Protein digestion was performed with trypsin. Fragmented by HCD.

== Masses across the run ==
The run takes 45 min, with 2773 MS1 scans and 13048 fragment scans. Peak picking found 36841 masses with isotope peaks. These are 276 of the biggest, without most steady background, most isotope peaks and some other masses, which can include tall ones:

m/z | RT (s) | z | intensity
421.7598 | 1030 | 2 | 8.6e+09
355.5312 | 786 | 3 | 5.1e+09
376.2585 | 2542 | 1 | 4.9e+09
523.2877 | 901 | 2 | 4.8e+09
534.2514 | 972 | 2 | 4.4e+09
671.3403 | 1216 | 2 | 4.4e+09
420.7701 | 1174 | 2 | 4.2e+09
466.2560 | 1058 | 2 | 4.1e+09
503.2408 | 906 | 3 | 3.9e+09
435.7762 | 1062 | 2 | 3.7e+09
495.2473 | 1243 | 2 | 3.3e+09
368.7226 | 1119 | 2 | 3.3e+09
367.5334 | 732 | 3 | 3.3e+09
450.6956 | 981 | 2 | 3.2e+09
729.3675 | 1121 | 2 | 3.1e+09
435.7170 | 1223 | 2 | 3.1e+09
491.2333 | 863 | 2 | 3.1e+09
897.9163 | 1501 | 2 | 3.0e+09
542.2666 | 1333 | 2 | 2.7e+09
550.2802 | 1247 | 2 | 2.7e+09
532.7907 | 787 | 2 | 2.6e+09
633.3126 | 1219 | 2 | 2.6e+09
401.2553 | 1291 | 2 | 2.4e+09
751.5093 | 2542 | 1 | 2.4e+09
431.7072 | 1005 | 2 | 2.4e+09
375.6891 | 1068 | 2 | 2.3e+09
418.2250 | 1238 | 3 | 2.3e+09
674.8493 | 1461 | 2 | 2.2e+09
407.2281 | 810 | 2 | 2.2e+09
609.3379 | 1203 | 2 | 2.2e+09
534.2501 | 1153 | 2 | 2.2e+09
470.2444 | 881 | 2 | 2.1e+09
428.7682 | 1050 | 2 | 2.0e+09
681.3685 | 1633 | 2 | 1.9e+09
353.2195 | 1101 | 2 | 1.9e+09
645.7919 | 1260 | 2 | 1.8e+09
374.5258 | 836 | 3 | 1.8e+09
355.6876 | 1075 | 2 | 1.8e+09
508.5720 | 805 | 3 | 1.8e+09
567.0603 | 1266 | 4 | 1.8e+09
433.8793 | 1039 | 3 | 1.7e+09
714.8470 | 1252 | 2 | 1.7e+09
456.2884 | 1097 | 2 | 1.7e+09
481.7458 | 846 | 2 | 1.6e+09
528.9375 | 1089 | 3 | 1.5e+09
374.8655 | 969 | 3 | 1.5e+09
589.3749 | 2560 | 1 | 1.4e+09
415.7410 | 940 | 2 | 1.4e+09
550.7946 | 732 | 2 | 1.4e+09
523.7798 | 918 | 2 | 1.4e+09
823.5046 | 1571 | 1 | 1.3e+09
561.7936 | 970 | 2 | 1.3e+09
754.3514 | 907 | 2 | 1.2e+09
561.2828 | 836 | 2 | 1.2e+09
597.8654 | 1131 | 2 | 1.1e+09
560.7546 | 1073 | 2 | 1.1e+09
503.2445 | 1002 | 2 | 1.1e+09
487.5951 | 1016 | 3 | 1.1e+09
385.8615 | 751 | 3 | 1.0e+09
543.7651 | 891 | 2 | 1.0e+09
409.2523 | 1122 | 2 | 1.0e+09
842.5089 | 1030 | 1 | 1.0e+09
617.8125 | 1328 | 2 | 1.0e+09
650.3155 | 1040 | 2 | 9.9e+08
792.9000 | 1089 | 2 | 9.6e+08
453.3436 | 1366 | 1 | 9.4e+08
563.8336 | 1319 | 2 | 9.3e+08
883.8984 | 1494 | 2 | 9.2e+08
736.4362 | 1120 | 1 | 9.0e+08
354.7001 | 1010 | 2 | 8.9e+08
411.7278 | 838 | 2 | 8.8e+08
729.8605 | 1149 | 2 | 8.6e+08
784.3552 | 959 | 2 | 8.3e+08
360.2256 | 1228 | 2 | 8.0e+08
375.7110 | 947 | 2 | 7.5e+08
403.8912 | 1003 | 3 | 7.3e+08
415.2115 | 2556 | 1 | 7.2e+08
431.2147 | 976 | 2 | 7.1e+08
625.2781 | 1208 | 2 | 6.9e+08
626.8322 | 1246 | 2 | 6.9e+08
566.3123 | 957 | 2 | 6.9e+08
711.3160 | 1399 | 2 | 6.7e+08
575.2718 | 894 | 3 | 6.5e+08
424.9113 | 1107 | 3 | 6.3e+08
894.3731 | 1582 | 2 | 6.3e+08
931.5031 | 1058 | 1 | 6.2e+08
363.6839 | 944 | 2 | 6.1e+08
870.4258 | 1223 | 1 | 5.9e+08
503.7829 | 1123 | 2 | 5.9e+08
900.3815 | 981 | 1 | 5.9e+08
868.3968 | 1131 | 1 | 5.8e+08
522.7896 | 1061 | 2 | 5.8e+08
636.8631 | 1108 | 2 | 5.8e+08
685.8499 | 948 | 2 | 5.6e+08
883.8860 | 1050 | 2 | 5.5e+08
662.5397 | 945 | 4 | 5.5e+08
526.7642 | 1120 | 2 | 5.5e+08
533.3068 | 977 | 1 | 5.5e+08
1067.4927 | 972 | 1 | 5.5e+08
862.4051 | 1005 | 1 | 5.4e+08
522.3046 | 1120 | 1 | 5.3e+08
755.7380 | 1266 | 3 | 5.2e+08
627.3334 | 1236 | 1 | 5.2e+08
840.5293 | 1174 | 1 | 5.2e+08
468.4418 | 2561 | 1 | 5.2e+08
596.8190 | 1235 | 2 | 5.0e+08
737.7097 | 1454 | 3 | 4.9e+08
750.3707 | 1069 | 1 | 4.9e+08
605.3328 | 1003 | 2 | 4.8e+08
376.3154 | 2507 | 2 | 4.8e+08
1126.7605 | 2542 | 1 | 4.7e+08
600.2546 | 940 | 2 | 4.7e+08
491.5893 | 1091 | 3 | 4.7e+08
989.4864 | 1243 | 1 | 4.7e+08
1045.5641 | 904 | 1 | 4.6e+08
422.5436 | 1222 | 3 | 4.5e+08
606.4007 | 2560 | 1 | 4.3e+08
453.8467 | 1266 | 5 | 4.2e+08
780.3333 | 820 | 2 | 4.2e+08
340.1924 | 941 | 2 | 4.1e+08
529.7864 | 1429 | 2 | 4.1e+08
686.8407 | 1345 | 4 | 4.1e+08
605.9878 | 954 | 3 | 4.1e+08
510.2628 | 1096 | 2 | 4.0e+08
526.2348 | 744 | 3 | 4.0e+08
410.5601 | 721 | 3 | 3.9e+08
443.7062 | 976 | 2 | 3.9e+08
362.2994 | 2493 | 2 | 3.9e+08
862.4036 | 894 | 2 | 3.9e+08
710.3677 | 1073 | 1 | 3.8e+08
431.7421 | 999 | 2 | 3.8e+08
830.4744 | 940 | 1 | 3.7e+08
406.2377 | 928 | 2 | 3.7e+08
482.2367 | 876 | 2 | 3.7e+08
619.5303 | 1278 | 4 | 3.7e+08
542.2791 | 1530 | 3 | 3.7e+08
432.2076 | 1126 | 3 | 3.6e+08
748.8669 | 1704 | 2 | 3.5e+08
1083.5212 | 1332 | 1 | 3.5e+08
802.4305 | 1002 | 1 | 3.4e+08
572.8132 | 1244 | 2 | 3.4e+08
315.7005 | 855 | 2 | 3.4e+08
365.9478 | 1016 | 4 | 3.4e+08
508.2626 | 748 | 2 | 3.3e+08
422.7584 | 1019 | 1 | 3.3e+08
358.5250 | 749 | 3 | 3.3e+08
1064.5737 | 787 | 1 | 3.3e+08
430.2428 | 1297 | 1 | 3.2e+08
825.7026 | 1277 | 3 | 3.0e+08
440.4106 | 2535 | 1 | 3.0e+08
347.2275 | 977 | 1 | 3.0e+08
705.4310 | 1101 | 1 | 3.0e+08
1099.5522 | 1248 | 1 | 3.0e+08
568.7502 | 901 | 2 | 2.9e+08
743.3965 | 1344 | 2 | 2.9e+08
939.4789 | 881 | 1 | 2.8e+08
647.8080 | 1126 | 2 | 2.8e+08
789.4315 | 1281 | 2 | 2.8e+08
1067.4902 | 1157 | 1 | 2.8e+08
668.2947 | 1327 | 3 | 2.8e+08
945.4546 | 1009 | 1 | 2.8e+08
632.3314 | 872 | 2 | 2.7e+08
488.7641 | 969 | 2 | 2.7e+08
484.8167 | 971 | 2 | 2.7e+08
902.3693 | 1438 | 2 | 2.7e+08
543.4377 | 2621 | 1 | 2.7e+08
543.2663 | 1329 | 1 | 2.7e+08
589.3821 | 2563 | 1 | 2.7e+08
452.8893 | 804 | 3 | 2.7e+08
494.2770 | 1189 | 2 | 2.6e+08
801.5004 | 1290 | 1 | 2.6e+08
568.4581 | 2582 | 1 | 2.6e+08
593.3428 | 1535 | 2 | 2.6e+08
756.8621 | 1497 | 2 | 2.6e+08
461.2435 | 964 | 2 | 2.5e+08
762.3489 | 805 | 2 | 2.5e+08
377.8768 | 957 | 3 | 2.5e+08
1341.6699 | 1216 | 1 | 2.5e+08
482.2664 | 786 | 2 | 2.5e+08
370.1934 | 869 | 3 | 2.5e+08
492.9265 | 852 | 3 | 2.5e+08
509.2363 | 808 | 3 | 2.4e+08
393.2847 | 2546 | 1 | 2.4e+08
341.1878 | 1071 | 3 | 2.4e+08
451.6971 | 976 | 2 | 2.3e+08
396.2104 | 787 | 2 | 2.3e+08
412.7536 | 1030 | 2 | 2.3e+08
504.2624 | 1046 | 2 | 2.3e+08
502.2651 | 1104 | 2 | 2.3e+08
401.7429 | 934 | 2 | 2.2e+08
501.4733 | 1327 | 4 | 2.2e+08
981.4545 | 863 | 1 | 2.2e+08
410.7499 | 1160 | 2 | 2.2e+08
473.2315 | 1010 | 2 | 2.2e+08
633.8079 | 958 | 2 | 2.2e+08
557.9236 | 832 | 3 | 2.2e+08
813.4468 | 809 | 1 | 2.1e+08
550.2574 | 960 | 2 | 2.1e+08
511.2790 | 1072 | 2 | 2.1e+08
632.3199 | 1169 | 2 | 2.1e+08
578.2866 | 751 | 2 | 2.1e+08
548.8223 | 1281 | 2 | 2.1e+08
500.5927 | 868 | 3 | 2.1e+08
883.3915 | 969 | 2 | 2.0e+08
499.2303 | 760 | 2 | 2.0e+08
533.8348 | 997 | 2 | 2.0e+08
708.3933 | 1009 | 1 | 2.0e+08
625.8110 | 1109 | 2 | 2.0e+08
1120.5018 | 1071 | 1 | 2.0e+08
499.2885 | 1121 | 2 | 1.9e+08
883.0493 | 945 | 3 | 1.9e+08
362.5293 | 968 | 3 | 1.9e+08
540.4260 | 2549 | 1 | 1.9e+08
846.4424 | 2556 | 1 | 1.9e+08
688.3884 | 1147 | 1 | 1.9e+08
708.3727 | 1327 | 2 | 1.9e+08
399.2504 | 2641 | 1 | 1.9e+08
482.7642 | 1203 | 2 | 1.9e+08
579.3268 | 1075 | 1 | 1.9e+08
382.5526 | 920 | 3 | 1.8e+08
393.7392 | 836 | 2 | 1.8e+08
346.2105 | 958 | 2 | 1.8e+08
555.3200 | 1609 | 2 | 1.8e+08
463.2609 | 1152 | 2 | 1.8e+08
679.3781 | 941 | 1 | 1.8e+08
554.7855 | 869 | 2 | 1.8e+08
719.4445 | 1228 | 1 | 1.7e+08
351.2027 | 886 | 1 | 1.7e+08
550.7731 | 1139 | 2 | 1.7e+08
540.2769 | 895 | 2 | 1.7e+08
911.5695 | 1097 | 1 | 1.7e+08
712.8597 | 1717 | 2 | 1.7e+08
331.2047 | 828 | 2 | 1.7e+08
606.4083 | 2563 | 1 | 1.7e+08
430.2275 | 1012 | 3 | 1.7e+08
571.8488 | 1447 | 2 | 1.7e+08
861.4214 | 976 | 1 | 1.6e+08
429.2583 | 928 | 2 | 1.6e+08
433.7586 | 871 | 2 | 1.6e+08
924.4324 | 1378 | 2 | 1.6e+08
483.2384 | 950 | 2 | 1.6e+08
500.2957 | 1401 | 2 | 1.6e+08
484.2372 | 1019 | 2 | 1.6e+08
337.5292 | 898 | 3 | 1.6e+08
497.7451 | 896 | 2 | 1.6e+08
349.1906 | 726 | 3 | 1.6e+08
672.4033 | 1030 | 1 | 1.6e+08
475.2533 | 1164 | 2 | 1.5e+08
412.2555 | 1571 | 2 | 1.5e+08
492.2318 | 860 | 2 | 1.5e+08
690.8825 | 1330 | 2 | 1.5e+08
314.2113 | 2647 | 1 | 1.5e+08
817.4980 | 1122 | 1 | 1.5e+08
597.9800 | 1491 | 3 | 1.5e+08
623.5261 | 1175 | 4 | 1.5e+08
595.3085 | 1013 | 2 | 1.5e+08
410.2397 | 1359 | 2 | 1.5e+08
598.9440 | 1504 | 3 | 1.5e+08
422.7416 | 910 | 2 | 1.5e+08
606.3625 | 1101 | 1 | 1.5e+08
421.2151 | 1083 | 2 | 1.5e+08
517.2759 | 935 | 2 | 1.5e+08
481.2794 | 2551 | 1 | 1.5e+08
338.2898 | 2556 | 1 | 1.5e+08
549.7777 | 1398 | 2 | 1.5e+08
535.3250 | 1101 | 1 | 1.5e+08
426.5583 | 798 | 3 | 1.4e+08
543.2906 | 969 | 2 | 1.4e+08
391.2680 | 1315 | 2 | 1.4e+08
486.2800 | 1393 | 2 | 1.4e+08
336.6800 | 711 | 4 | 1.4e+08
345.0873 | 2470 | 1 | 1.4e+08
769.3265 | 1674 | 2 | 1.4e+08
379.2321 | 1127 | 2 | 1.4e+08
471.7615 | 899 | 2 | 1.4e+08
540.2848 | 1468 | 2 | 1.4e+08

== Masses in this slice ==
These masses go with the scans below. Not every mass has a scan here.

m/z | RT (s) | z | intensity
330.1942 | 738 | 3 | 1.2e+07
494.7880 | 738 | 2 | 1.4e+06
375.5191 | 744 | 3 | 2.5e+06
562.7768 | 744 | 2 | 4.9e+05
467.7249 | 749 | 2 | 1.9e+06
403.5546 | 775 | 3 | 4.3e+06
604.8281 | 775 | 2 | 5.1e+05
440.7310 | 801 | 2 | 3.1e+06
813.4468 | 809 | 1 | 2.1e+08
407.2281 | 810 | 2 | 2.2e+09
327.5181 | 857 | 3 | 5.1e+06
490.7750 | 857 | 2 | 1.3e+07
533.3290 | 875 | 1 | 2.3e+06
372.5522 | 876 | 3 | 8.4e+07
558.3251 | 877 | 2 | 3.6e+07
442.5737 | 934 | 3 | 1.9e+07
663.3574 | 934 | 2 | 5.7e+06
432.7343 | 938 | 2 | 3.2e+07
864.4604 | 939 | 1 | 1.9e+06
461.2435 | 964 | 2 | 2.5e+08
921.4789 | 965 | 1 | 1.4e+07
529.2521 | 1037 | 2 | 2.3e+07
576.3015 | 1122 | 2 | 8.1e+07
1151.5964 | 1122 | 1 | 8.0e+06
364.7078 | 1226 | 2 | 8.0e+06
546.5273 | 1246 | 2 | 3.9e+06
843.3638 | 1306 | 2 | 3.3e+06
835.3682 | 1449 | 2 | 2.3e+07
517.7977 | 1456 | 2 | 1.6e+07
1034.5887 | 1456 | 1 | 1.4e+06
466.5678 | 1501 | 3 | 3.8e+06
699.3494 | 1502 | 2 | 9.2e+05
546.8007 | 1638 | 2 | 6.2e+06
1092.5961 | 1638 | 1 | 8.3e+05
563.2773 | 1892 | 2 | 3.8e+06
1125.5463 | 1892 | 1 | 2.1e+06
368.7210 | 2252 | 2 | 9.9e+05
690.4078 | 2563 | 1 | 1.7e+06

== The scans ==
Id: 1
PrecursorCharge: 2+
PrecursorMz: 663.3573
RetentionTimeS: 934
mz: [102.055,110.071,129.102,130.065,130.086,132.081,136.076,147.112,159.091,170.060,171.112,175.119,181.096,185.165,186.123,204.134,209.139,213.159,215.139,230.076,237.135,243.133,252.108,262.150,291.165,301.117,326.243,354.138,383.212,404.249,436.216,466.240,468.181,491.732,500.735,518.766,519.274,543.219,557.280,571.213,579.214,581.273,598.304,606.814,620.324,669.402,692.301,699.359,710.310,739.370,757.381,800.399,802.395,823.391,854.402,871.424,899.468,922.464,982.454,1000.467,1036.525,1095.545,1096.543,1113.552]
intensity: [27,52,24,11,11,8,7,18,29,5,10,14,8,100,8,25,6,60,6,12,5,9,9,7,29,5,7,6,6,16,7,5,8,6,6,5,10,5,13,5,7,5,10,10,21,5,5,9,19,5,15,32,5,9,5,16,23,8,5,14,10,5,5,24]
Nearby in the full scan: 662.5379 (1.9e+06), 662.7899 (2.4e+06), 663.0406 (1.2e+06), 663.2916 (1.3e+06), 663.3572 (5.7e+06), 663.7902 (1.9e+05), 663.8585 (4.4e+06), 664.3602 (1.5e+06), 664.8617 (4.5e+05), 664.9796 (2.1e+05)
Plausible peptides:
1. IVLENHTDISGK 99%
Fragment annotation: y1 147.112 | y2 204.134 | y3 291.165 | y4 404.249 | y5 519.274 | y6 620.324 | y7 757.381 | y8 871.424 | y8^2 436.216 | y9 1000.467 | y9^2 500.735 | y10 1113.552 | y10^2 557.280 | y11^2 606.814 | b2 213.159 | b3 326.243 | b8 922.464 | y1-H2O 129.102 | y1-NH3 130.086 | y2-H2O 186.123 | y7-H2O 739.370 | y8-NH3 854.402 | y9-H2O 982.454 | y9-H2O^2 491.732 | y10-H2O 1095.545 | y11-NH3^2 598.304 | a2 185.165 | int. LE-CO 215.139 | int. LE 243.133 | int. NH 252.108 | int. HTD 354.138 | int. NHTD 468.181 | imm(E) 102.055 | imm(H) 110.071 | y10-H2O+i 1096.543
Probable co-eluting peptide: WTDNAEPTEDSSDYHVTTSQHAR [z=4] - y1 175.119 | y3 383.212 | y7 800.399 | y8 899.468 | y9 1036.525

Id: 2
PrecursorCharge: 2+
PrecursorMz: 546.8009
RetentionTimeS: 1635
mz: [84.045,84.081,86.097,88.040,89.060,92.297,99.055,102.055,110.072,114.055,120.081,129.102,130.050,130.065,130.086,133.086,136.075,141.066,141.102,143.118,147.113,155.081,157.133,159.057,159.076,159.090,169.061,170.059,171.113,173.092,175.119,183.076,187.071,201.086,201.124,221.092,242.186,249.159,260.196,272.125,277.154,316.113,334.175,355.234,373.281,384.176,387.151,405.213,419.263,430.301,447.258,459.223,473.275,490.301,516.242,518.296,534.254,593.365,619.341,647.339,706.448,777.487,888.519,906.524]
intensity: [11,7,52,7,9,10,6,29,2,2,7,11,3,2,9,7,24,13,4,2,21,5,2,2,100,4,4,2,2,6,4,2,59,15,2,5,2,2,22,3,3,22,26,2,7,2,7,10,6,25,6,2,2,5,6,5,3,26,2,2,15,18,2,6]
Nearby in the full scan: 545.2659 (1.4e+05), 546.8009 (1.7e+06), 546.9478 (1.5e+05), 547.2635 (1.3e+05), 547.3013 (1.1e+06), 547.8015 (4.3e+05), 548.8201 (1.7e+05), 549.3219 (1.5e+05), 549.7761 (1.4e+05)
Plausible peptides:
1. DAEALYGLLK 99%
Fragment annotation: y1 147.113 | y2 260.196 | y3 373.281 | y4 430.301 | y5 593.365 | y6 706.448 | y7 777.487 | y8 906.524 | b2 187.071 | b3 316.113 | b4 387.151 | y1-H2O 129.102 | y1-NH3 130.086 | y2-H2O 242.186 | y8-H2O 888.519 | b2-H2O 169.061 | a1 88.040 | a2 159.076 | int. GL-CO 143.118 | int. GL 171.113 | int. AE-CO 173.092 | int. AE-H2O 183.076 | int. AE 201.086 | int. YG 221.092 | int. LY-CO 249.159 | int. AEA 272.125 | int. LY 277.154 | int. LYG 334.175 | int. ALYG 405.213 | int. LYGL 447.258 | imm(E-H2O) 84.045 | imm(K-NH3) 84.081 | imm(L/I) 86.097 | imm(E) 102.055 | imm(Y) 136.075

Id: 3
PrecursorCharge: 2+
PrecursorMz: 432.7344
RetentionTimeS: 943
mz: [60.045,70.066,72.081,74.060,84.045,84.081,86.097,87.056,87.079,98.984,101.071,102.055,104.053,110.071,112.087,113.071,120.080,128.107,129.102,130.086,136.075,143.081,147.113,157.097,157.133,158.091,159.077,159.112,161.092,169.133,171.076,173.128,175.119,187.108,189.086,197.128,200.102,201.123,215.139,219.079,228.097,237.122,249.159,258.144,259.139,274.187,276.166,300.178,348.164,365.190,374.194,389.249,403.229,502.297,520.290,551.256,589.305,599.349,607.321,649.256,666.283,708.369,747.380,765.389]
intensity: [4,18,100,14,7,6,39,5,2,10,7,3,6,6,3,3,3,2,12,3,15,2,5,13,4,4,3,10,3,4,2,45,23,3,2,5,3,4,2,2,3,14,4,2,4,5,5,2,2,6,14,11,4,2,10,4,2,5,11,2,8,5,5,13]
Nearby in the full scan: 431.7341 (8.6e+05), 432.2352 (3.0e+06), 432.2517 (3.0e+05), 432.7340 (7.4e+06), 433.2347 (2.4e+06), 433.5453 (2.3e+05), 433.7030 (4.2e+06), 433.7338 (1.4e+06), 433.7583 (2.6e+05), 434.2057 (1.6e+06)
Plausible peptides:
1. VGTSMLTR 99%
Fragment annotation: y1 175.119 | y2 276.166 | y3 389.249 | y4 520.290 | y5 607.321 | y6 708.369 | y7 765.389 | b2 157.097 | b3 258.144 | b6 589.305 | y1-NH3 158.091 | y2-NH3 259.139 | y7-H2O 747.380 | y7-H2O^2 374.194 | a2 129.102 | int. GT 159.077 | int. TS-CO 161.092 | int. TS-H2O 171.076 | int. TS 189.086 | int. LT-H2O 197.128 | int. LT 215.139 | int. SM 219.079 | imm(S) 60.045 | imm(V) 72.081 | imm(T) 74.060 | imm(L/I) 86.097 | imm(M) 104.053 | imm(R-NH3) 112.087

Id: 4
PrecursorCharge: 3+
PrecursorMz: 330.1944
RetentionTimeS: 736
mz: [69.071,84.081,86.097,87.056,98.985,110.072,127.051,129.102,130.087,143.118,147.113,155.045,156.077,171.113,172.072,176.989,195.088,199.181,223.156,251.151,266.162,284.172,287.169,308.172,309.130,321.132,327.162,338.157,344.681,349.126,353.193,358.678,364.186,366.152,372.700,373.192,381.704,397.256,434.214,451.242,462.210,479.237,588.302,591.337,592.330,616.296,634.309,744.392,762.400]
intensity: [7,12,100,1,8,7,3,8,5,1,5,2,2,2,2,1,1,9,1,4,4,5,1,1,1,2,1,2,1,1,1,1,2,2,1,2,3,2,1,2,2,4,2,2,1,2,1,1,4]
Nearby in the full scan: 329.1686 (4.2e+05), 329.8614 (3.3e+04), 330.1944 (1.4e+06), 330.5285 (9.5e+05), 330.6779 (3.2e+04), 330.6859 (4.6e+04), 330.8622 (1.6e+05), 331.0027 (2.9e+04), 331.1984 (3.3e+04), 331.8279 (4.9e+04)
Plausible peptides:
1. IIGNGHLHK 99%
Fragment annotation: y1 147.113 | y2 284.172 | y3 397.256 | y5 591.337 | y6^2 353.193 | y7 762.400 | y7^2 381.704 | y1-H2O 129.102 | y1-NH3 130.087 | y2-H2O 266.162 | y6-NH3^2 344.681 | y7-NH3^2 373.192 | a2 199.181 | int. IG-CO 143.118 | int. IG 171.113 | int. GN 172.072 | int. GH 195.088 | int. HL-CO 223.156 | int. HL 251.151 | int. GHL 308.172 | int. NGH 309.130 | int. GNGH 366.152 | imm(K-NH3) 84.081 | imm(L/I) 86.097 | imm(N) 87.056 | imm(H) 110.072

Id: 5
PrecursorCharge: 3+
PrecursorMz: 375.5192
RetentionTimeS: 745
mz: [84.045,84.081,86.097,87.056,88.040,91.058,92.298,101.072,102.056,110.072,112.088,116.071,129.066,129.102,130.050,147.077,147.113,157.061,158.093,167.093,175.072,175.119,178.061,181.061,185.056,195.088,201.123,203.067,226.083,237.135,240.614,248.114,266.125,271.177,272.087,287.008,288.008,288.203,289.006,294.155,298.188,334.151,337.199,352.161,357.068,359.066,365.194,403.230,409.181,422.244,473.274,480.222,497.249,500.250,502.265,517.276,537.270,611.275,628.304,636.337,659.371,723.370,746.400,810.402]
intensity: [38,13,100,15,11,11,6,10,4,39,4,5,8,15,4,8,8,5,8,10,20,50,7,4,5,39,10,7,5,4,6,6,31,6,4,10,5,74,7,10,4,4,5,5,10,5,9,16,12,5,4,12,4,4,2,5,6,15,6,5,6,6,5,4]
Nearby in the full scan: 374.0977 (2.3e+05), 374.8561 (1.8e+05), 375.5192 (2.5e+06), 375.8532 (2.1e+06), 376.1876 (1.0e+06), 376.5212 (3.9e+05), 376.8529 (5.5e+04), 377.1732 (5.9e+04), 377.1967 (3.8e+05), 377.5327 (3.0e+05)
Plausible peptides:
1. AGHVDQNDIR 99%
Fragment annotation: y1 175.119 | y2 288.203 | y3 403.230 | y4 517.276 | b2 129.066 | b3 266.125 | b4 365.194 | b5 480.222 | b5^2 240.614 | y1-NH3 158.093 | y2-NH3 271.177 | y4-NH3 500.250 | y5-NH3 628.304 | b3-H2O 248.114 | a2 101.072 | a4 337.199 | int. GH-CO 167.093 | int. GH 195.088 | int. HV 237.135 | int. GHV 294.155 | int. HVD 352.161 | int. GHVD 409.181 | imm(Q-NH3) 84.045 | imm(L/I) 86.097 | imm(N) 87.056 | imm(D) 88.040 | imm(H) 110.072 | imm(R-NH3) 112.088

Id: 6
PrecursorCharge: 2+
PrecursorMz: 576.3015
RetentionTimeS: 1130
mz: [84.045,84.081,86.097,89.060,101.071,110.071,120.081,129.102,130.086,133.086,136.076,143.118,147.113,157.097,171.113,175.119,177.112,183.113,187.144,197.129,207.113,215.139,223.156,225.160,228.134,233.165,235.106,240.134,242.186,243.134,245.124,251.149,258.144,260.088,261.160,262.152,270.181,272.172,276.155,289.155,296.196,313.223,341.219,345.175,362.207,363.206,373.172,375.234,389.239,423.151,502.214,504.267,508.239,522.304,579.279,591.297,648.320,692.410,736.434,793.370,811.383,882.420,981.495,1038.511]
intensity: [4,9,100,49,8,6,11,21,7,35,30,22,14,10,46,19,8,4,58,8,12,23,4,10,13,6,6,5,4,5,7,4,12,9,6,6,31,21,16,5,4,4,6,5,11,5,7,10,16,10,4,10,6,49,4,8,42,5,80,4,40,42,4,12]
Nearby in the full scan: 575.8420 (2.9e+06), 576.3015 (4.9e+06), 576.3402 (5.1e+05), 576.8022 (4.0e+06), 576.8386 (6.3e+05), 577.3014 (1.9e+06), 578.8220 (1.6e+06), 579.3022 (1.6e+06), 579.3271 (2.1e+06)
Plausible peptides:
1. LGVAYGSDLEK 99%
Fragment annotation: y1 147.113 | y2 276.155 | y3 389.239 | y4 504.267 | y5 591.297 | y6 648.320 | y7 811.383 | y8 882.420 | y9 981.495 | y10 1038.511 | b2 171.113 | b3 270.181 | b4 341.219 | y1-H2O 129.102 | y1-NH3 130.086 | y2-H2O 258.144 | y7-H2O 793.370 | a2 143.118 | a3 242.186 | a4 313.223 | int. GV 157.097 | int. AY-CO 207.113 | int. LE-CO 215.139 | int. GVA 228.134 | int. AY 235.106 | int. LE 243.134 | int. GSD 260.088 | int. GSDL 373.172 | int. YGSD 423.151 | imm(E-H2O) 84.045 | imm(K-NH3) 84.081 | imm(L/I) 86.097 | imm(Y) 136.076

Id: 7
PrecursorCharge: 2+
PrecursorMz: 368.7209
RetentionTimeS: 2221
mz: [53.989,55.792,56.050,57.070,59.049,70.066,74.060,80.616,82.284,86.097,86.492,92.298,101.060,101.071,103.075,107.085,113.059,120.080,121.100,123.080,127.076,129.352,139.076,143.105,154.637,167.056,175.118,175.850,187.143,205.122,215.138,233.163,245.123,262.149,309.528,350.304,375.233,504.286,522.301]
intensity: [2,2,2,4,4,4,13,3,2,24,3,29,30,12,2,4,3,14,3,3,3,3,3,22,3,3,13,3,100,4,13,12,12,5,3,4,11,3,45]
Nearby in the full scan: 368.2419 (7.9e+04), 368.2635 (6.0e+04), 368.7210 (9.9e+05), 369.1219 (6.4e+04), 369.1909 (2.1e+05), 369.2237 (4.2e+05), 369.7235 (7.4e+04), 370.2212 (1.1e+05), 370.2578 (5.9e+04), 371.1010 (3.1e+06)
Plausible peptides: none found

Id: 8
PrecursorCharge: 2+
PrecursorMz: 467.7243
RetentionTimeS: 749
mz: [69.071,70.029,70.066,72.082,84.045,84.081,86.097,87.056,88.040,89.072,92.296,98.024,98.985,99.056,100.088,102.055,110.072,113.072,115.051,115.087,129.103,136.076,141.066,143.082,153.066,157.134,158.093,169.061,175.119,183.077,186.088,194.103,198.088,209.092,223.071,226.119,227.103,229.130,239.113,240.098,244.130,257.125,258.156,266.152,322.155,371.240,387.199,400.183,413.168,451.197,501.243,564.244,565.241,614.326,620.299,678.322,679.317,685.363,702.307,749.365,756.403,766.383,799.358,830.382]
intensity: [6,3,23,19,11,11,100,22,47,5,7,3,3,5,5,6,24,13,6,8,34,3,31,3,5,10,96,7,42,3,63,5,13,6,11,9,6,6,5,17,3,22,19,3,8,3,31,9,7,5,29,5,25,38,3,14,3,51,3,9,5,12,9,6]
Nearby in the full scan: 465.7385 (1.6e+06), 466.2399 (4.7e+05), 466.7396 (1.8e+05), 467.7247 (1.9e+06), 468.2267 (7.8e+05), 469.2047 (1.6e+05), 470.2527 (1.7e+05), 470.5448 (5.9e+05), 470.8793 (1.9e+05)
Plausible peptides:
1. NAALNEM[Oxidation]R 99%
Fragment annotation: y1 175.119 | y2 322.155 | y3 451.197 | y4 565.241 | y5 678.322 | y6 749.365 | b2 186.088 | b3 257.125 | y2-CH4SO 258.156 | y3-CH4SO 387.199 | y4-CH4SO 501.243 | y5-CH4SO 614.326 | y6-CH4SO 685.363 | y7-CH4SO 756.403 | b2-NH3 169.061 | b3-H2O 239.113 | b3-NH3 240.098 | a1 87.056 | a2 158.093 | a3 229.130 | int. AA-CO 115.087 | int. AA 143.082 | imm(E-H2O) 84.045 | imm(L/I) 86.097 | imm(E) 102.055

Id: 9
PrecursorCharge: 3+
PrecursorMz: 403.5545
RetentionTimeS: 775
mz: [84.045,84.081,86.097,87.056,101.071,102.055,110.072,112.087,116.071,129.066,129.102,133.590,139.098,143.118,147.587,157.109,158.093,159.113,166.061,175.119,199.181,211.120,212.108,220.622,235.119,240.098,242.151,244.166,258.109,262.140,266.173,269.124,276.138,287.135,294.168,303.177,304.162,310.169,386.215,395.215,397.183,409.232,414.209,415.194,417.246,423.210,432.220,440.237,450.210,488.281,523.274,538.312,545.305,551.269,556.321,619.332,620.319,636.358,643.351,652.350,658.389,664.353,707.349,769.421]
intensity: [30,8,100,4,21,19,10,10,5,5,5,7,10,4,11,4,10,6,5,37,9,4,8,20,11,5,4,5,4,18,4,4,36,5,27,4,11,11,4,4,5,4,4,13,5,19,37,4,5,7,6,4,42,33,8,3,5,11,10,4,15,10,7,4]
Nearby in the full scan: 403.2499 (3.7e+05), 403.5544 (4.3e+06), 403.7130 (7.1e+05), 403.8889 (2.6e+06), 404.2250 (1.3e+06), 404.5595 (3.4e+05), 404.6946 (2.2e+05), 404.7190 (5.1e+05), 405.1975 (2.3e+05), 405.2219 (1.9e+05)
Plausible peptides:
1. RHEQLLQER 99%
Fragment annotation: y1 175.119 | y2 304.162 | y3 432.220 | y4 545.305 | y5 658.389 | b2 294.168 | b2^2 147.587 | b3 423.210 | b3^2 212.108 | b4 551.269 | b4^2 276.138 | b5 664.353 | y1-H2O 157.109 | y1-NH3 158.093 | y2-NH3 287.135 | y3-H2O 414.209 | y3-NH3 415.194 | y6-NH3 769.421 | a2 266.173 | a3 395.215 | a4 523.274 | a5 636.358 | int. EQ-H2O 240.098 | int. QL 242.151 | int. EQ 258.109 | imm(E-H2O) 84.045 | imm(L/I) 86.097 | imm(Q) 101.071 | imm(E) 102.055 | imm(H) 110.072 | imm(R-NH3) 112.087
Probable co-eluting peptide: VSGIM[Oxidation]GAR [z=2] - y3 303.177 | y4 450.210 | y6 620.319 | y7 707.349

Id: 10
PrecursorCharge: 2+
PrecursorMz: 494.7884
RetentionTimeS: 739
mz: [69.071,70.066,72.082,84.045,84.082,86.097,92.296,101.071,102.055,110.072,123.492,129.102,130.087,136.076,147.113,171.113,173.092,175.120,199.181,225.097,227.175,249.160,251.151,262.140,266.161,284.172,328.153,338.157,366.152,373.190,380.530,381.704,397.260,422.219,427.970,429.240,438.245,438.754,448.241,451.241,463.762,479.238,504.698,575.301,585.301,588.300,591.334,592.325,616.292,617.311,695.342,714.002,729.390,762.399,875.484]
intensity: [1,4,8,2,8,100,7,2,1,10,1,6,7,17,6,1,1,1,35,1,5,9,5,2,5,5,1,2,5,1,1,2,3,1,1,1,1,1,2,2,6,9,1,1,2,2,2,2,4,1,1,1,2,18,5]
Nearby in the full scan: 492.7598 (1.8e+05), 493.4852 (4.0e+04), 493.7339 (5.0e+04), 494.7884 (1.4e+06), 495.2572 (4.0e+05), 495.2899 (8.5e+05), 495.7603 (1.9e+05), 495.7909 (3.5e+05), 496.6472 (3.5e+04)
Same neutral mass as scan 4, in a different charge state and at about the same time. Shared peaks include that scan's y1, y2, y3, y5, y7 and y7^2.
Plausible peptides:
1. IIGNGHLHK 99%
Fragment annotation: y1 147.113 | y2 284.172 | y3 397.260 | y5 591.334 | y7 762.399 | y7^2 381.704 | y8 875.484 | y8^2 438.245 | b2 227.175 | b6 592.325 | y1-H2O 129.102 | y1-NH3 130.087 | y2-H2O 266.161 | y7-NH3^2 373.190 | a2 199.181 | int. IG 171.113 | int. HL 251.151 | int. GNGH 366.152 | imm(K-NH3) 84.082 | imm(L/I) 86.097 | imm(H) 110.072

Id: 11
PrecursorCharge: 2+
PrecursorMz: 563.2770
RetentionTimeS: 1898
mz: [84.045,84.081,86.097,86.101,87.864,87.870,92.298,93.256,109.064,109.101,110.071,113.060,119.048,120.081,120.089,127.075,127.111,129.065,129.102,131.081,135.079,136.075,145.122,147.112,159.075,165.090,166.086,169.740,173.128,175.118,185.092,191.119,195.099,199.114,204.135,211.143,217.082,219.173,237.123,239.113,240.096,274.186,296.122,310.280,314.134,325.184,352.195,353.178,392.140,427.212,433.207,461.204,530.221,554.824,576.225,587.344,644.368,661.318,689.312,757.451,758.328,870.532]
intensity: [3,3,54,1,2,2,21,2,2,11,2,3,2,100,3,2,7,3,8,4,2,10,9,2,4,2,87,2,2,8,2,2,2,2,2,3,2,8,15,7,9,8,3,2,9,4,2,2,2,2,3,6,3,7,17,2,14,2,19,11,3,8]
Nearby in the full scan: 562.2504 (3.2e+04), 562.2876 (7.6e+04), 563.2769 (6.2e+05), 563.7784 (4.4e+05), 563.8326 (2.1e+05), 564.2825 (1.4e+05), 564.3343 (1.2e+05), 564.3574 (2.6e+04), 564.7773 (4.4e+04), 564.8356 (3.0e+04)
Plausible peptides:
1. LPSEFDLSAF 98%
Fragment annotation: y1 166.086 | y2 237.123 | b2 211.143 | b4 427.212 | b6 689.312 | a6 661.318 | int. SA-CO 131.081 | int. SA 159.075 | int. PS 185.092 | int. SE 217.082 | int. PSE-H2O 296.122 | int. PSE 314.134 | int. EFD 392.140 | int. PSEF 461.204 | int. PSEFD 576.225 | imm(E-H2O) 84.045 | imm(L/I) 86.097 | imm(F) 120.081

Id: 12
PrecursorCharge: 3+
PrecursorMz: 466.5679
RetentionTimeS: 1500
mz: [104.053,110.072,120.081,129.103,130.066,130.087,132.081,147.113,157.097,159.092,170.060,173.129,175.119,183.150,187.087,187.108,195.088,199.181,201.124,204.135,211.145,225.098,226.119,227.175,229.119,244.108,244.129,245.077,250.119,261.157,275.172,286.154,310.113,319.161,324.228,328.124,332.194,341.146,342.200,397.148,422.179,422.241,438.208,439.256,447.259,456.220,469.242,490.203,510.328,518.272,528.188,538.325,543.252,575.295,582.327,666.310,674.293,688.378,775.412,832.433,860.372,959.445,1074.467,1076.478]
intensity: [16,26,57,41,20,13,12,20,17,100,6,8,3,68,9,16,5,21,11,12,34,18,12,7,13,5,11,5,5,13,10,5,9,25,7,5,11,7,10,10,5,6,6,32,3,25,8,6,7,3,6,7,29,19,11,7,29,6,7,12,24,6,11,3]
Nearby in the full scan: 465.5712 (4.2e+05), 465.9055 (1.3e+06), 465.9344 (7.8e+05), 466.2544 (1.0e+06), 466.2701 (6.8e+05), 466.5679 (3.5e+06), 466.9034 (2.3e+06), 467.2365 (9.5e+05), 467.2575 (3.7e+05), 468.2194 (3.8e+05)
Plausible peptides:
1. PLLDVWMSHGDK 99%
Fragment annotation: y1 147.113 | y3 319.161 | y4 456.220 | y5 543.252 | y6 674.293 | y7 860.372 | y8 959.445 | y9 1074.467 | b2 211.145 | b3 324.228 | b4 439.256 | b5 538.325 | y1-H2O 129.103 | y1-NH3 130.087 | y2-H2O 244.129 | y4-H2O 438.208 | y7-NH3^2 422.179 | a2 183.150 | a5 510.328 | int. HG 195.088 | int. LL-CO 199.181 | int. LD-CO 201.124 | int. SH 225.098 | int. LL 227.175 | int. LD 229.119 | int. VW 286.154 | int. HGD 310.113 | int. LLD 342.200 | int. SHGD 397.148 | imm(M) 104.053 | imm(H) 110.072 | imm(W) 159.092

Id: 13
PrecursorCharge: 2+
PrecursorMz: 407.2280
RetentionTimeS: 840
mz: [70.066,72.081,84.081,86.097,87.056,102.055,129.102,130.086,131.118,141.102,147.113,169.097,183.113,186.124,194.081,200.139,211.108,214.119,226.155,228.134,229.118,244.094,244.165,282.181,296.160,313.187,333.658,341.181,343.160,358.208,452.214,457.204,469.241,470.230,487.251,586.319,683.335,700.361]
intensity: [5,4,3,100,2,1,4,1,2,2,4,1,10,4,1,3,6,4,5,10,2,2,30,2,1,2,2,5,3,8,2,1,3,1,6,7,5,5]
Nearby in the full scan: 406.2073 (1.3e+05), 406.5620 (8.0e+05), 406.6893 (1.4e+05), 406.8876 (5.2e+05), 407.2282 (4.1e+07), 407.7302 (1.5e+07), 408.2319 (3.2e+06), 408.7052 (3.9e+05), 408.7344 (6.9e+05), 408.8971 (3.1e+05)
Plausible peptides:
1. LNVENPK 99%
Fragment annotation: y1 147.113 | y2 244.165 | y3 358.208 | y4 487.251 | y5 586.319 | y6 700.361 | b2 228.134 | y1-H2O 129.102 | y1-NH3 130.086 | y2-H2O 226.155 | y3-NH3 341.181 | y4-H2O 469.241 | y6-NH3 683.335 | b2-NH3 211.108 | a2 200.139 | int. NV-CO 186.124 | int. NV 214.119 | int. VE 229.118 | int. EN 244.094 | int. NVE 343.160 | int. NVEN 457.204 | imm(P) 70.066 | imm(V) 72.081 | imm(K-NH3) 84.081 | imm(L/I) 86.097 | imm(N) 87.056 | imm(E) 102.055

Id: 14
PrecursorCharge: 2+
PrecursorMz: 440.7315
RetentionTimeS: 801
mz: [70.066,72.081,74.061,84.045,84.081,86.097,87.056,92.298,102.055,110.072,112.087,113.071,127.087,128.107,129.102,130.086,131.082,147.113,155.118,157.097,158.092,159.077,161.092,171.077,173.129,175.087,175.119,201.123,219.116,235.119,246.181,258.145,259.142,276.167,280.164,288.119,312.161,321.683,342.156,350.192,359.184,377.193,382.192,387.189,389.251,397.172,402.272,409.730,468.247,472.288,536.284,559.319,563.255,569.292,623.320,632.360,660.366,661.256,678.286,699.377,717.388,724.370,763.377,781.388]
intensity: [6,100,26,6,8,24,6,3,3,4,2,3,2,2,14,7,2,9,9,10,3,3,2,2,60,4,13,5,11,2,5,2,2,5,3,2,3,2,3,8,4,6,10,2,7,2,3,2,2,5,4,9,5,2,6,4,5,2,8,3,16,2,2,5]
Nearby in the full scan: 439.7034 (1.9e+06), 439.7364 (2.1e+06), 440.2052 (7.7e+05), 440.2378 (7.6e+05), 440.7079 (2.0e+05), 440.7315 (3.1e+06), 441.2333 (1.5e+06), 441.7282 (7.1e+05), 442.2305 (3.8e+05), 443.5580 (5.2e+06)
Against scan 3, the neutral mass is about 15.99 Da heavier. The peaks in common include scan 3's b2, b3, y1, y2 and y3. Shifted by that mass: scan 3's y4 to 536.284, y5 to 623.320, y6 to 724.370, y7 to 781.388.
Plausible peptides:
1. VGTSM[Oxidation]LTR 99%
Fragment annotation: y1 175.119 | y2 276.167 | y3 389.251 | y4 536.284 | y5 623.320 | y5^2 312.161 | y6 724.370 | y7 781.388 | b2 157.097 | b3 258.145 | y1-NH3 158.092 | y2-NH3 259.142 | y4-CH4SO 472.288 | y5-CH4SO 559.319 | y5-CH4SO^2 280.164 | y6-CH4SO 660.366 | y7-CH4SO 717.388 | y7-H2O 763.377 | y7-H2O^2 382.192 | a2 129.102 | int. GT-CO 131.082 | int. GT 159.077 | imm(V) 72.081 | imm(T) 74.061 | imm(L/I) 86.097 | imm(R-NH3) 112.087

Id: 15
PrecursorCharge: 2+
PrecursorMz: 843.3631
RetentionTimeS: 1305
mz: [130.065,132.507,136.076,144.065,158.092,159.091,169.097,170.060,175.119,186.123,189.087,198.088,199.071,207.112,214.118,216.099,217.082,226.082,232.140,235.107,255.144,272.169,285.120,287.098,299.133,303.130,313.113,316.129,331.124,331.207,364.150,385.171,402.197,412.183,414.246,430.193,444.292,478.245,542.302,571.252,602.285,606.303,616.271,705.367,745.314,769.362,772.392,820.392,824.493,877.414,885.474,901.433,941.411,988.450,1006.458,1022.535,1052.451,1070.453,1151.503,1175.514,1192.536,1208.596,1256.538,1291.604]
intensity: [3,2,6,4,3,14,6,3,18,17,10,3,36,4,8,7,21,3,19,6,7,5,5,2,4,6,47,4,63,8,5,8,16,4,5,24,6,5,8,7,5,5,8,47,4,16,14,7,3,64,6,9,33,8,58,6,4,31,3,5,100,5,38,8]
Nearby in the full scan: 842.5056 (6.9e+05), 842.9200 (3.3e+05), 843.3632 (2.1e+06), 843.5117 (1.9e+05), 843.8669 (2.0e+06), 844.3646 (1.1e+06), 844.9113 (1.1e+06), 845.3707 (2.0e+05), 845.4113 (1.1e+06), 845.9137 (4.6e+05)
Plausible peptides:
1. DTNVWEGDYQM[Oxidation]VGR 99%
Fragment annotation: y1 175.119 | y2 232.140 | y3 331.207 | y4 478.245 | y5 606.303 | y6 769.362 | y8 941.411 | y9 1070.453 | y10 1256.538 | b2 217.082 | b3 331.124 | b4 430.193 | b5 616.271 | b6 745.314 | y1-NH3 158.092 | y4-CH4SO 414.246 | y5-CH4SO 542.302 | y6-CH4SO 705.367 | y7-CH4SO 820.392 | y8-CH4SO 877.414 | y9-CH4SO 1006.458 | y9-H2O 1052.451 | y10-CH4SO 1192.536 | y11-CH4SO 1291.604 | b2-H2O 199.071 | b3-H2O 313.113 | b4-H2O 412.183 | a2 189.087 | a3 303.130 | a4 402.197 | int. NV-CO 186.123 | int. TN-H2O 198.088 | int. NV 214.118 | int. TN 216.099 | int. WE 316.129 | imm(Y) 136.076 | imm(W) 159.091

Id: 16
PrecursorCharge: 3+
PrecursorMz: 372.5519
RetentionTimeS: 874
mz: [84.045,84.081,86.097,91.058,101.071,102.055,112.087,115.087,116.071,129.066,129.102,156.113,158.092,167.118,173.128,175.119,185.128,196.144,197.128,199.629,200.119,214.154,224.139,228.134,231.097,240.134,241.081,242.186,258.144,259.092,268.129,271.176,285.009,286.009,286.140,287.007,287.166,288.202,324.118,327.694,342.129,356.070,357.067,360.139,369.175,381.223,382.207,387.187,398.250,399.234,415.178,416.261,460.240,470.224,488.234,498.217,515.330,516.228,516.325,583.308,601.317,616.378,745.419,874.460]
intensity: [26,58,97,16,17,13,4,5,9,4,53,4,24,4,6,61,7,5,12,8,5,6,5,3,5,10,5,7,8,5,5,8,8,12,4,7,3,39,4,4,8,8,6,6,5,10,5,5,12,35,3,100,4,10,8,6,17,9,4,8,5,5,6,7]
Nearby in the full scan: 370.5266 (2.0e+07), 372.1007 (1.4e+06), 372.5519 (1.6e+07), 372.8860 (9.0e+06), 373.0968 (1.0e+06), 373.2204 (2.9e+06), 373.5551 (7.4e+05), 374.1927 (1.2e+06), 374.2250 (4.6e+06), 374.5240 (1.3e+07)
Plausible peptides:
1. IKEETVQLR 98%
Fragment annotation: y1 175.119 | y2 288.202 | y3 416.261 | y4 515.330 | y5 616.378 | y6 745.419 | y7 874.460 | b2 242.186 | b5 601.317 | y1-NH3 158.092 | y2-NH3 271.176 | y3-H2O 398.250 | y3-NH3 399.234 | y3-NH3^2 200.119 | b5-H2O 583.308 | int. VQ 228.134 | int. ET 231.097 | int. KE-H2O 240.134 | int. EE-H2O 241.081 | int. KE 258.144 | int. EE 259.092 | int. EET-H2O 342.129 | int. EET 360.139 | int. KEE-H2O 369.175 | int. KEE 387.187 | int. KEET 488.234 | imm(E-H2O) 84.045 | imm(K-NH3) 84.081 | imm(L/I) 86.097 | imm(Q) 101.071 | imm(E) 102.055 | imm(R-NH3) 112.087

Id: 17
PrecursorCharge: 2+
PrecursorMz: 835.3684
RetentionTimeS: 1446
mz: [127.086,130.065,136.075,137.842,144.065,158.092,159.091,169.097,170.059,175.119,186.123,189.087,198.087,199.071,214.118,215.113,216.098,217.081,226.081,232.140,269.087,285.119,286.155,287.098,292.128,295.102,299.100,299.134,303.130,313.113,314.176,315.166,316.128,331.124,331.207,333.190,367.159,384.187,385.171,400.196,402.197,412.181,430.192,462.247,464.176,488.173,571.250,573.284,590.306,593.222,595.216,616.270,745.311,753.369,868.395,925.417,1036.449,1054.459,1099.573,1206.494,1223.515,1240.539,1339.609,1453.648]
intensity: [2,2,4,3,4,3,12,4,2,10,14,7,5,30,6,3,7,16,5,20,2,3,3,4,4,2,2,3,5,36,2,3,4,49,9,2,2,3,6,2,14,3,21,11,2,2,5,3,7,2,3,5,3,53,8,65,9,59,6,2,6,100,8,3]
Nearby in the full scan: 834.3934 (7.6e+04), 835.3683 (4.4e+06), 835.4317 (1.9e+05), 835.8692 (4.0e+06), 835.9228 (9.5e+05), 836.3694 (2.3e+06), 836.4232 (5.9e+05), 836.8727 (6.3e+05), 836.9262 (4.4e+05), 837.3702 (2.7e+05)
Relative to scan 15, the neutral mass is about 15.99 Da lighter. Recurring here: scan 15's b2, b3, b4, b5, b6, y1, y2 and y3. Shifted by that mass: scan 15's y4 to 462.247, y5 to 590.306, y6 to 753.369, y8 to 925.417, y9 to 1054.459.
Plausible peptides:
1. DTNVWEGDYQMVGR 99%
Fragment annotation: y1 175.119 | y2 232.140 | y3 331.207 | y4 462.247 | y5 590.306 | y6 753.369 | y7 868.395 | y8 925.417 | y9 1054.459 | y10 1240.539 | y11 1339.609 | y12 1453.648 | b2 217.081 | b3 331.124 | b4 430.192 | b5 616.270 | b6 745.311 | y1-NH3 158.092 | y2-NH3 215.113 | y5-NH3 573.284 | y9-H2O 1036.449 | y10-NH3 1223.515 | b2-H2O 199.071 | b3-H2O 313.113 | b4-H2O 412.181 | a2 189.087 | a3 303.130 | a4 402.197 | int. NV-CO 186.123 | int. TN-H2O 198.087 | int. NV 214.118 | int. TN 216.098 | int. VW 286.155 | int. YQ 292.128 | int. TNV 315.166 | int. WE 316.128 | int. NVW 400.196 | int. GDYQ 464.176 | int. WEGD 488.173 | imm(Y) 136.075 | imm(W) 159.091

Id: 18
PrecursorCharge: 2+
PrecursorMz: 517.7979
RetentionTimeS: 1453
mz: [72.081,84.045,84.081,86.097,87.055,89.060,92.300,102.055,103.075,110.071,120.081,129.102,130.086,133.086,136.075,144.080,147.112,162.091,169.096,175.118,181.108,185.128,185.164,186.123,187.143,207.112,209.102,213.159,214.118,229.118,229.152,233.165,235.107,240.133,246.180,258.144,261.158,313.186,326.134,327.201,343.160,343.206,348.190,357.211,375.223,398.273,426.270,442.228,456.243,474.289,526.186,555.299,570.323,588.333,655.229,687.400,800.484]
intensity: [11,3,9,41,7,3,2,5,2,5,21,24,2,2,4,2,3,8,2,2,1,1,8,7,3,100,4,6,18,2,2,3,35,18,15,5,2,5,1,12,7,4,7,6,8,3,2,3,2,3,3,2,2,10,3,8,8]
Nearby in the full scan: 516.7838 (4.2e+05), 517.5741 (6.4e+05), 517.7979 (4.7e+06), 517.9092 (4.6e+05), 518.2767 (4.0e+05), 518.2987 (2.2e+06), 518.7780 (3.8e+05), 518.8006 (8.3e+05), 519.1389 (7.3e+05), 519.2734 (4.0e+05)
Plausible peptides:
1. SFLVNVEKV 99%
Fragment annotation: y2 246.180 | y3 375.223 | y4 474.289 | y5 588.333 | y6 687.400 | y7 800.484 | b2 235.107 | b3 348.190 | y2-NH3 229.152 | y3-H2O 357.211 | y5-H2O 570.323 | a2 207.112 | int. LV-CO 185.164 | int. VN-CO 186.123 | int. LV 213.159 | int. VN 214.118 | int. VE 229.118 | int. FL-CO 233.165 | int. EK-H2O 240.133 | int. EK 258.144 | int. FL 261.158 | int. VNV 313.186 | int. LVN 327.201 | int. NVE 343.160 | int. LVNV 426.270 | int. VNVE 442.228 | imm(V) 72.081 | imm(E-H2O) 84.045 | imm(K-NH3) 84.081 | imm(L/I) 86.097 | imm(N) 87.055 | imm(E) 102.055 | imm(F) 120.081

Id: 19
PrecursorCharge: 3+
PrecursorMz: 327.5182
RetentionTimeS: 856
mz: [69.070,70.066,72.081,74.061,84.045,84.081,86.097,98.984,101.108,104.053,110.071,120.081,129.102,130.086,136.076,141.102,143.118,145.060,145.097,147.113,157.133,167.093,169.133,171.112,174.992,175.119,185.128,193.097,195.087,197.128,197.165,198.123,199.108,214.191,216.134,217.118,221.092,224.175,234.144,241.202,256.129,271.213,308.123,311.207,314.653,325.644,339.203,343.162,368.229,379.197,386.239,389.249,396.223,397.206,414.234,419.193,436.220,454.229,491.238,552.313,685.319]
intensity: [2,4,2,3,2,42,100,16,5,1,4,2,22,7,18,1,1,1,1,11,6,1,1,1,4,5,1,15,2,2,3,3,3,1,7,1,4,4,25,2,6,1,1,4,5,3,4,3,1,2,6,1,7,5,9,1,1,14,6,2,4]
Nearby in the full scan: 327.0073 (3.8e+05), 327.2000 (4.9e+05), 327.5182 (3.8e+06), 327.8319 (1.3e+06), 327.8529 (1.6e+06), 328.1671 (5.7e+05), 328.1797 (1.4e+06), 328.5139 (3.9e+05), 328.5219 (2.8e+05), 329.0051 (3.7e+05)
Plausible peptides:
1. KIN[Deamidated]GLGYSK 95%
Fragment annotation: y1 147.113 | y1^2 74.061 | y2 234.144 | y3 397.206 | y3^2 199.108 | y4 454.229 | b4 414.234 | y1-H2O 129.102 | y1-NH3 130.086 | y2-H2O 216.134 | y2-NH3 217.118 | y3-H2O 379.197 | y4-H2O 436.220 | b2-H2O 224.175 | b3-H2O 339.203 | b4-H2O 396.223 | a1 101.108 | a2 214.191 | a4 386.239 | int. GL-CO 143.118 | int. GL 171.112 | int. GY-CO 193.097 | int. GY 221.092 | int. GYS 308.123 | int. N[Deamidated]GLG 343.162 | imm(K-NH3) 84.081 | imm(L/I) 86.097 | imm(Y) 136.076

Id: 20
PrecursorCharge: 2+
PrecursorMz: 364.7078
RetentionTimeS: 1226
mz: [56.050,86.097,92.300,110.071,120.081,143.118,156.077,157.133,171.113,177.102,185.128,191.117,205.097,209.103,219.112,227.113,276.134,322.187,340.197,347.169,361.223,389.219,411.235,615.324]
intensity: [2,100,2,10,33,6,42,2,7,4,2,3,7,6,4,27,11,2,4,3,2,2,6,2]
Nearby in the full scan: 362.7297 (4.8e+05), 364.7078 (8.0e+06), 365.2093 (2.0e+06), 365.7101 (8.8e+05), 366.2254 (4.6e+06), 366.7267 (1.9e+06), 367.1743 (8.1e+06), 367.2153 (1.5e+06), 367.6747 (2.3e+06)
Plausible peptides:
1. LGFAIAH 99%
Fragment annotation: y1 156.077 | y2 227.113 | y3 340.197 | y4 411.235 | y6 615.324 | b2 171.113 | b4 389.219 | y2-H2O 209.103 | y3-H2O 322.187 | a2 143.118 | a4 361.223 | int. AI-CO 157.133 | int. GF-CO 177.102 | int. AI 185.128 | int. FA-CO 191.117 | int. GF 205.097 | int. FA 219.112 | int. GFA 276.134 | imm(L/I) 86.097 | imm(H) 110.071 | imm(F) 120.081

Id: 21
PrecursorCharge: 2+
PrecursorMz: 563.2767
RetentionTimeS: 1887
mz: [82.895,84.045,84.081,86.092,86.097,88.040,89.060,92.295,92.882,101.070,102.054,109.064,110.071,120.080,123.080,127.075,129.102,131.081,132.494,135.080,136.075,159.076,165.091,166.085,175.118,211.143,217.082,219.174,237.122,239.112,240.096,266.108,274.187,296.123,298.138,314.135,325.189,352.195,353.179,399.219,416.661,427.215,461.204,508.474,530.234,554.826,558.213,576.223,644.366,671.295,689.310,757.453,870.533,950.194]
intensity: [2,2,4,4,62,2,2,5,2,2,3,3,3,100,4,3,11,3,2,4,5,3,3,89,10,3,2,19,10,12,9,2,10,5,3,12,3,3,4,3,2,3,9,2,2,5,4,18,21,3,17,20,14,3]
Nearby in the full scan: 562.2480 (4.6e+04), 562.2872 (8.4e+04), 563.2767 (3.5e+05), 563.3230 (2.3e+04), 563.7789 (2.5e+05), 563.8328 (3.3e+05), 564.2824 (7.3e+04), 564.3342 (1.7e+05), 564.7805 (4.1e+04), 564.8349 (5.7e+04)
Same precursor as scan 11 and at about the same time. Shared peaks include scan 11's b2, b4, b6, y1 and y2.
Plausible peptides:
1. LPSEFDLSAF 98%
Fragment annotation: y1 166.085 | y2 237.122 | b2 211.143 | b4 427.215 | b6 689.310 | b6-H2O 671.295 | a4 399.219 | int. SA-CO 131.081 | int. SA 159.076 | int. SE 217.082 | int. PSE-H2O 296.123 | int. PSE 314.135 | int. PSEFD 576.223 | imm(E-H2O) 84.045 | imm(L/I) 86.097 | imm(D) 88.040 | imm(E) 102.054 | imm(F) 120.080

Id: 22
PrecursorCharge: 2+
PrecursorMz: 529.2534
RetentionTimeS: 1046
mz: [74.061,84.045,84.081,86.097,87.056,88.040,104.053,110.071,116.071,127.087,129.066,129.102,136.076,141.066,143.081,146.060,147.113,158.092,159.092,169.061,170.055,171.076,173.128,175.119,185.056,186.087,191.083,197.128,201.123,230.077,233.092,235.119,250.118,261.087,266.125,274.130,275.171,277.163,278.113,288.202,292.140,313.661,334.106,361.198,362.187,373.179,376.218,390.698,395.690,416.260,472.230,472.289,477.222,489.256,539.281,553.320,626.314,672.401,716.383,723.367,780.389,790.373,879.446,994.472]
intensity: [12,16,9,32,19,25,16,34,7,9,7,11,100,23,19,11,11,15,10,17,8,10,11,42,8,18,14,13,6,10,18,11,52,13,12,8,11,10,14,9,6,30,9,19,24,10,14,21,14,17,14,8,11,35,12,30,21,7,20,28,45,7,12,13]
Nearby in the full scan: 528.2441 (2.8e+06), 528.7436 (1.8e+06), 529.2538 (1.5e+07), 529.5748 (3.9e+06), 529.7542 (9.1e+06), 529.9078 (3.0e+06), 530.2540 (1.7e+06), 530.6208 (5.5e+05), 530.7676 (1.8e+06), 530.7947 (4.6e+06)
Plausible peptides:
1. NYGPHQWR 99%
Fragment annotation: y1 175.119 | y2 361.198 | y3 489.256 | y4 626.314 | y4^2 313.661 | y5 723.367 | y5^2 362.187 | y6 780.389 | y6^2 390.698 | y7^2 472.230 | b2 278.113 | y1-NH3 158.092 | b2-NH3 261.087 | a1 87.056 | a2 250.118 | int. PH 235.119 | int. HQ 266.125 | int. GPH 292.140 | imm(Q-NH3) 84.045 | imm(H) 110.071 | imm(Y) 136.076 | imm(W) 159.092

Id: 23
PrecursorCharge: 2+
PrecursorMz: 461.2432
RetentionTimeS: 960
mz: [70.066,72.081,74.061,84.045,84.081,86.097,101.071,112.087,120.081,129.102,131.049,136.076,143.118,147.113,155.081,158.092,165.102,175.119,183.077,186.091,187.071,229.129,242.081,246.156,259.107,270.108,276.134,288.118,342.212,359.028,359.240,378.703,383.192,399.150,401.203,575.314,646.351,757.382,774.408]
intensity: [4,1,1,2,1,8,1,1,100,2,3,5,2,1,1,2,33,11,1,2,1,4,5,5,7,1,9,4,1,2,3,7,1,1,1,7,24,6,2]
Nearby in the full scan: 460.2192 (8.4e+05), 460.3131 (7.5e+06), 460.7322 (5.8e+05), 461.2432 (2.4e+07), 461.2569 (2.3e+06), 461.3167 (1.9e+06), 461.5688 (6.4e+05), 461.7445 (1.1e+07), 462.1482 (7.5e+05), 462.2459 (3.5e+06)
Plausible peptides:
1. FQADTLAR 99%
Fragment annotation: y1 175.119 | y2 246.156 | y3 359.240 | y5 575.314 | y6 646.351 | y7 774.408 | b2 276.134 | y1-NH3 158.092 | y2-NH3 229.129 | y3-NH3 342.212 | y7-NH3 757.382 | y7-H2O^2 378.703 | b2-NH3 259.107 | int. AD 187.071 | int. ADT-H2O 270.108 | int. ADT 288.118 | int. ADTL 401.203 | imm(T) 74.061 | imm(Q-NH3) 84.045 | imm(L/I) 86.097 | imm(Q) 101.071 | imm(R-NH3) 112.087 | imm(F) 120.081

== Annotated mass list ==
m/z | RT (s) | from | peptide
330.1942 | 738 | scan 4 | IIGNGHLHK
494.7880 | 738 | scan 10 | IIGNGHLHK
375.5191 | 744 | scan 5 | AGHVDQNDIR
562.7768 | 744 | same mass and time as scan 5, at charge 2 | AGHVDQNDIR
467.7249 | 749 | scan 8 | NAALNEM[Oxidation]R
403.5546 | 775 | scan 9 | RHEQLLQER
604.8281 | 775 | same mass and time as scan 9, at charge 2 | RHEQLLQER
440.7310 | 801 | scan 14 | VGTSM[Oxidation]LTR
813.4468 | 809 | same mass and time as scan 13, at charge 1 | LNVENPK
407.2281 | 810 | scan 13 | LNVENPK
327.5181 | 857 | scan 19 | KIN[Deamidated]GLGYSK
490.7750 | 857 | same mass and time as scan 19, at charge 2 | KIN[Deamidated]GLGYSK
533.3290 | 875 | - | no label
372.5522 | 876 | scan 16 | IKEETVQLR
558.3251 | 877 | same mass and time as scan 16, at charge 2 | IKEETVQLR
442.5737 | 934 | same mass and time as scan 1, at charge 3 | IVLENHTDISGK
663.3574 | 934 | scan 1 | IVLENHTDISGK
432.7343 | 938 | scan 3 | VGTSMLTR
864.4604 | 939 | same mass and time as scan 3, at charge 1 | VGTSMLTR
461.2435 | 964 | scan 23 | FQADTLAR
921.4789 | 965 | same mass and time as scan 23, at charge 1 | FQADTLAR
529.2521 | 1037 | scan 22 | NYGPHQWR
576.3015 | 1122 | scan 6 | LGVAYGSDLEK
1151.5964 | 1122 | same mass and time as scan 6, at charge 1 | LGVAYGSDLEK
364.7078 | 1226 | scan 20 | LGFAIAH
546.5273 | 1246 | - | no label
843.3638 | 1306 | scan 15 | DTNVWEGDYQM[Oxidation]VGR
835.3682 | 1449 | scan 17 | DTNVWEGDYQMVGR
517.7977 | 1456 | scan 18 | SFLVNVEKV
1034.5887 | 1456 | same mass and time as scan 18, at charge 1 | SFLVNVEKV
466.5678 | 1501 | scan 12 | PLLDVWMSHGDK
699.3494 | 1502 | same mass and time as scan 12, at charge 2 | PLLDVWMSHGDK
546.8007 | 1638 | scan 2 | DAEALYGLLK
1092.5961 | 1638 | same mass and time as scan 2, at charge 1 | DAEALYGLLK
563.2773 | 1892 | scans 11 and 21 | LPSEFDLSAF
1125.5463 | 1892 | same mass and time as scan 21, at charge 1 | LPSEFDLSAF
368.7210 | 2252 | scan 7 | no label
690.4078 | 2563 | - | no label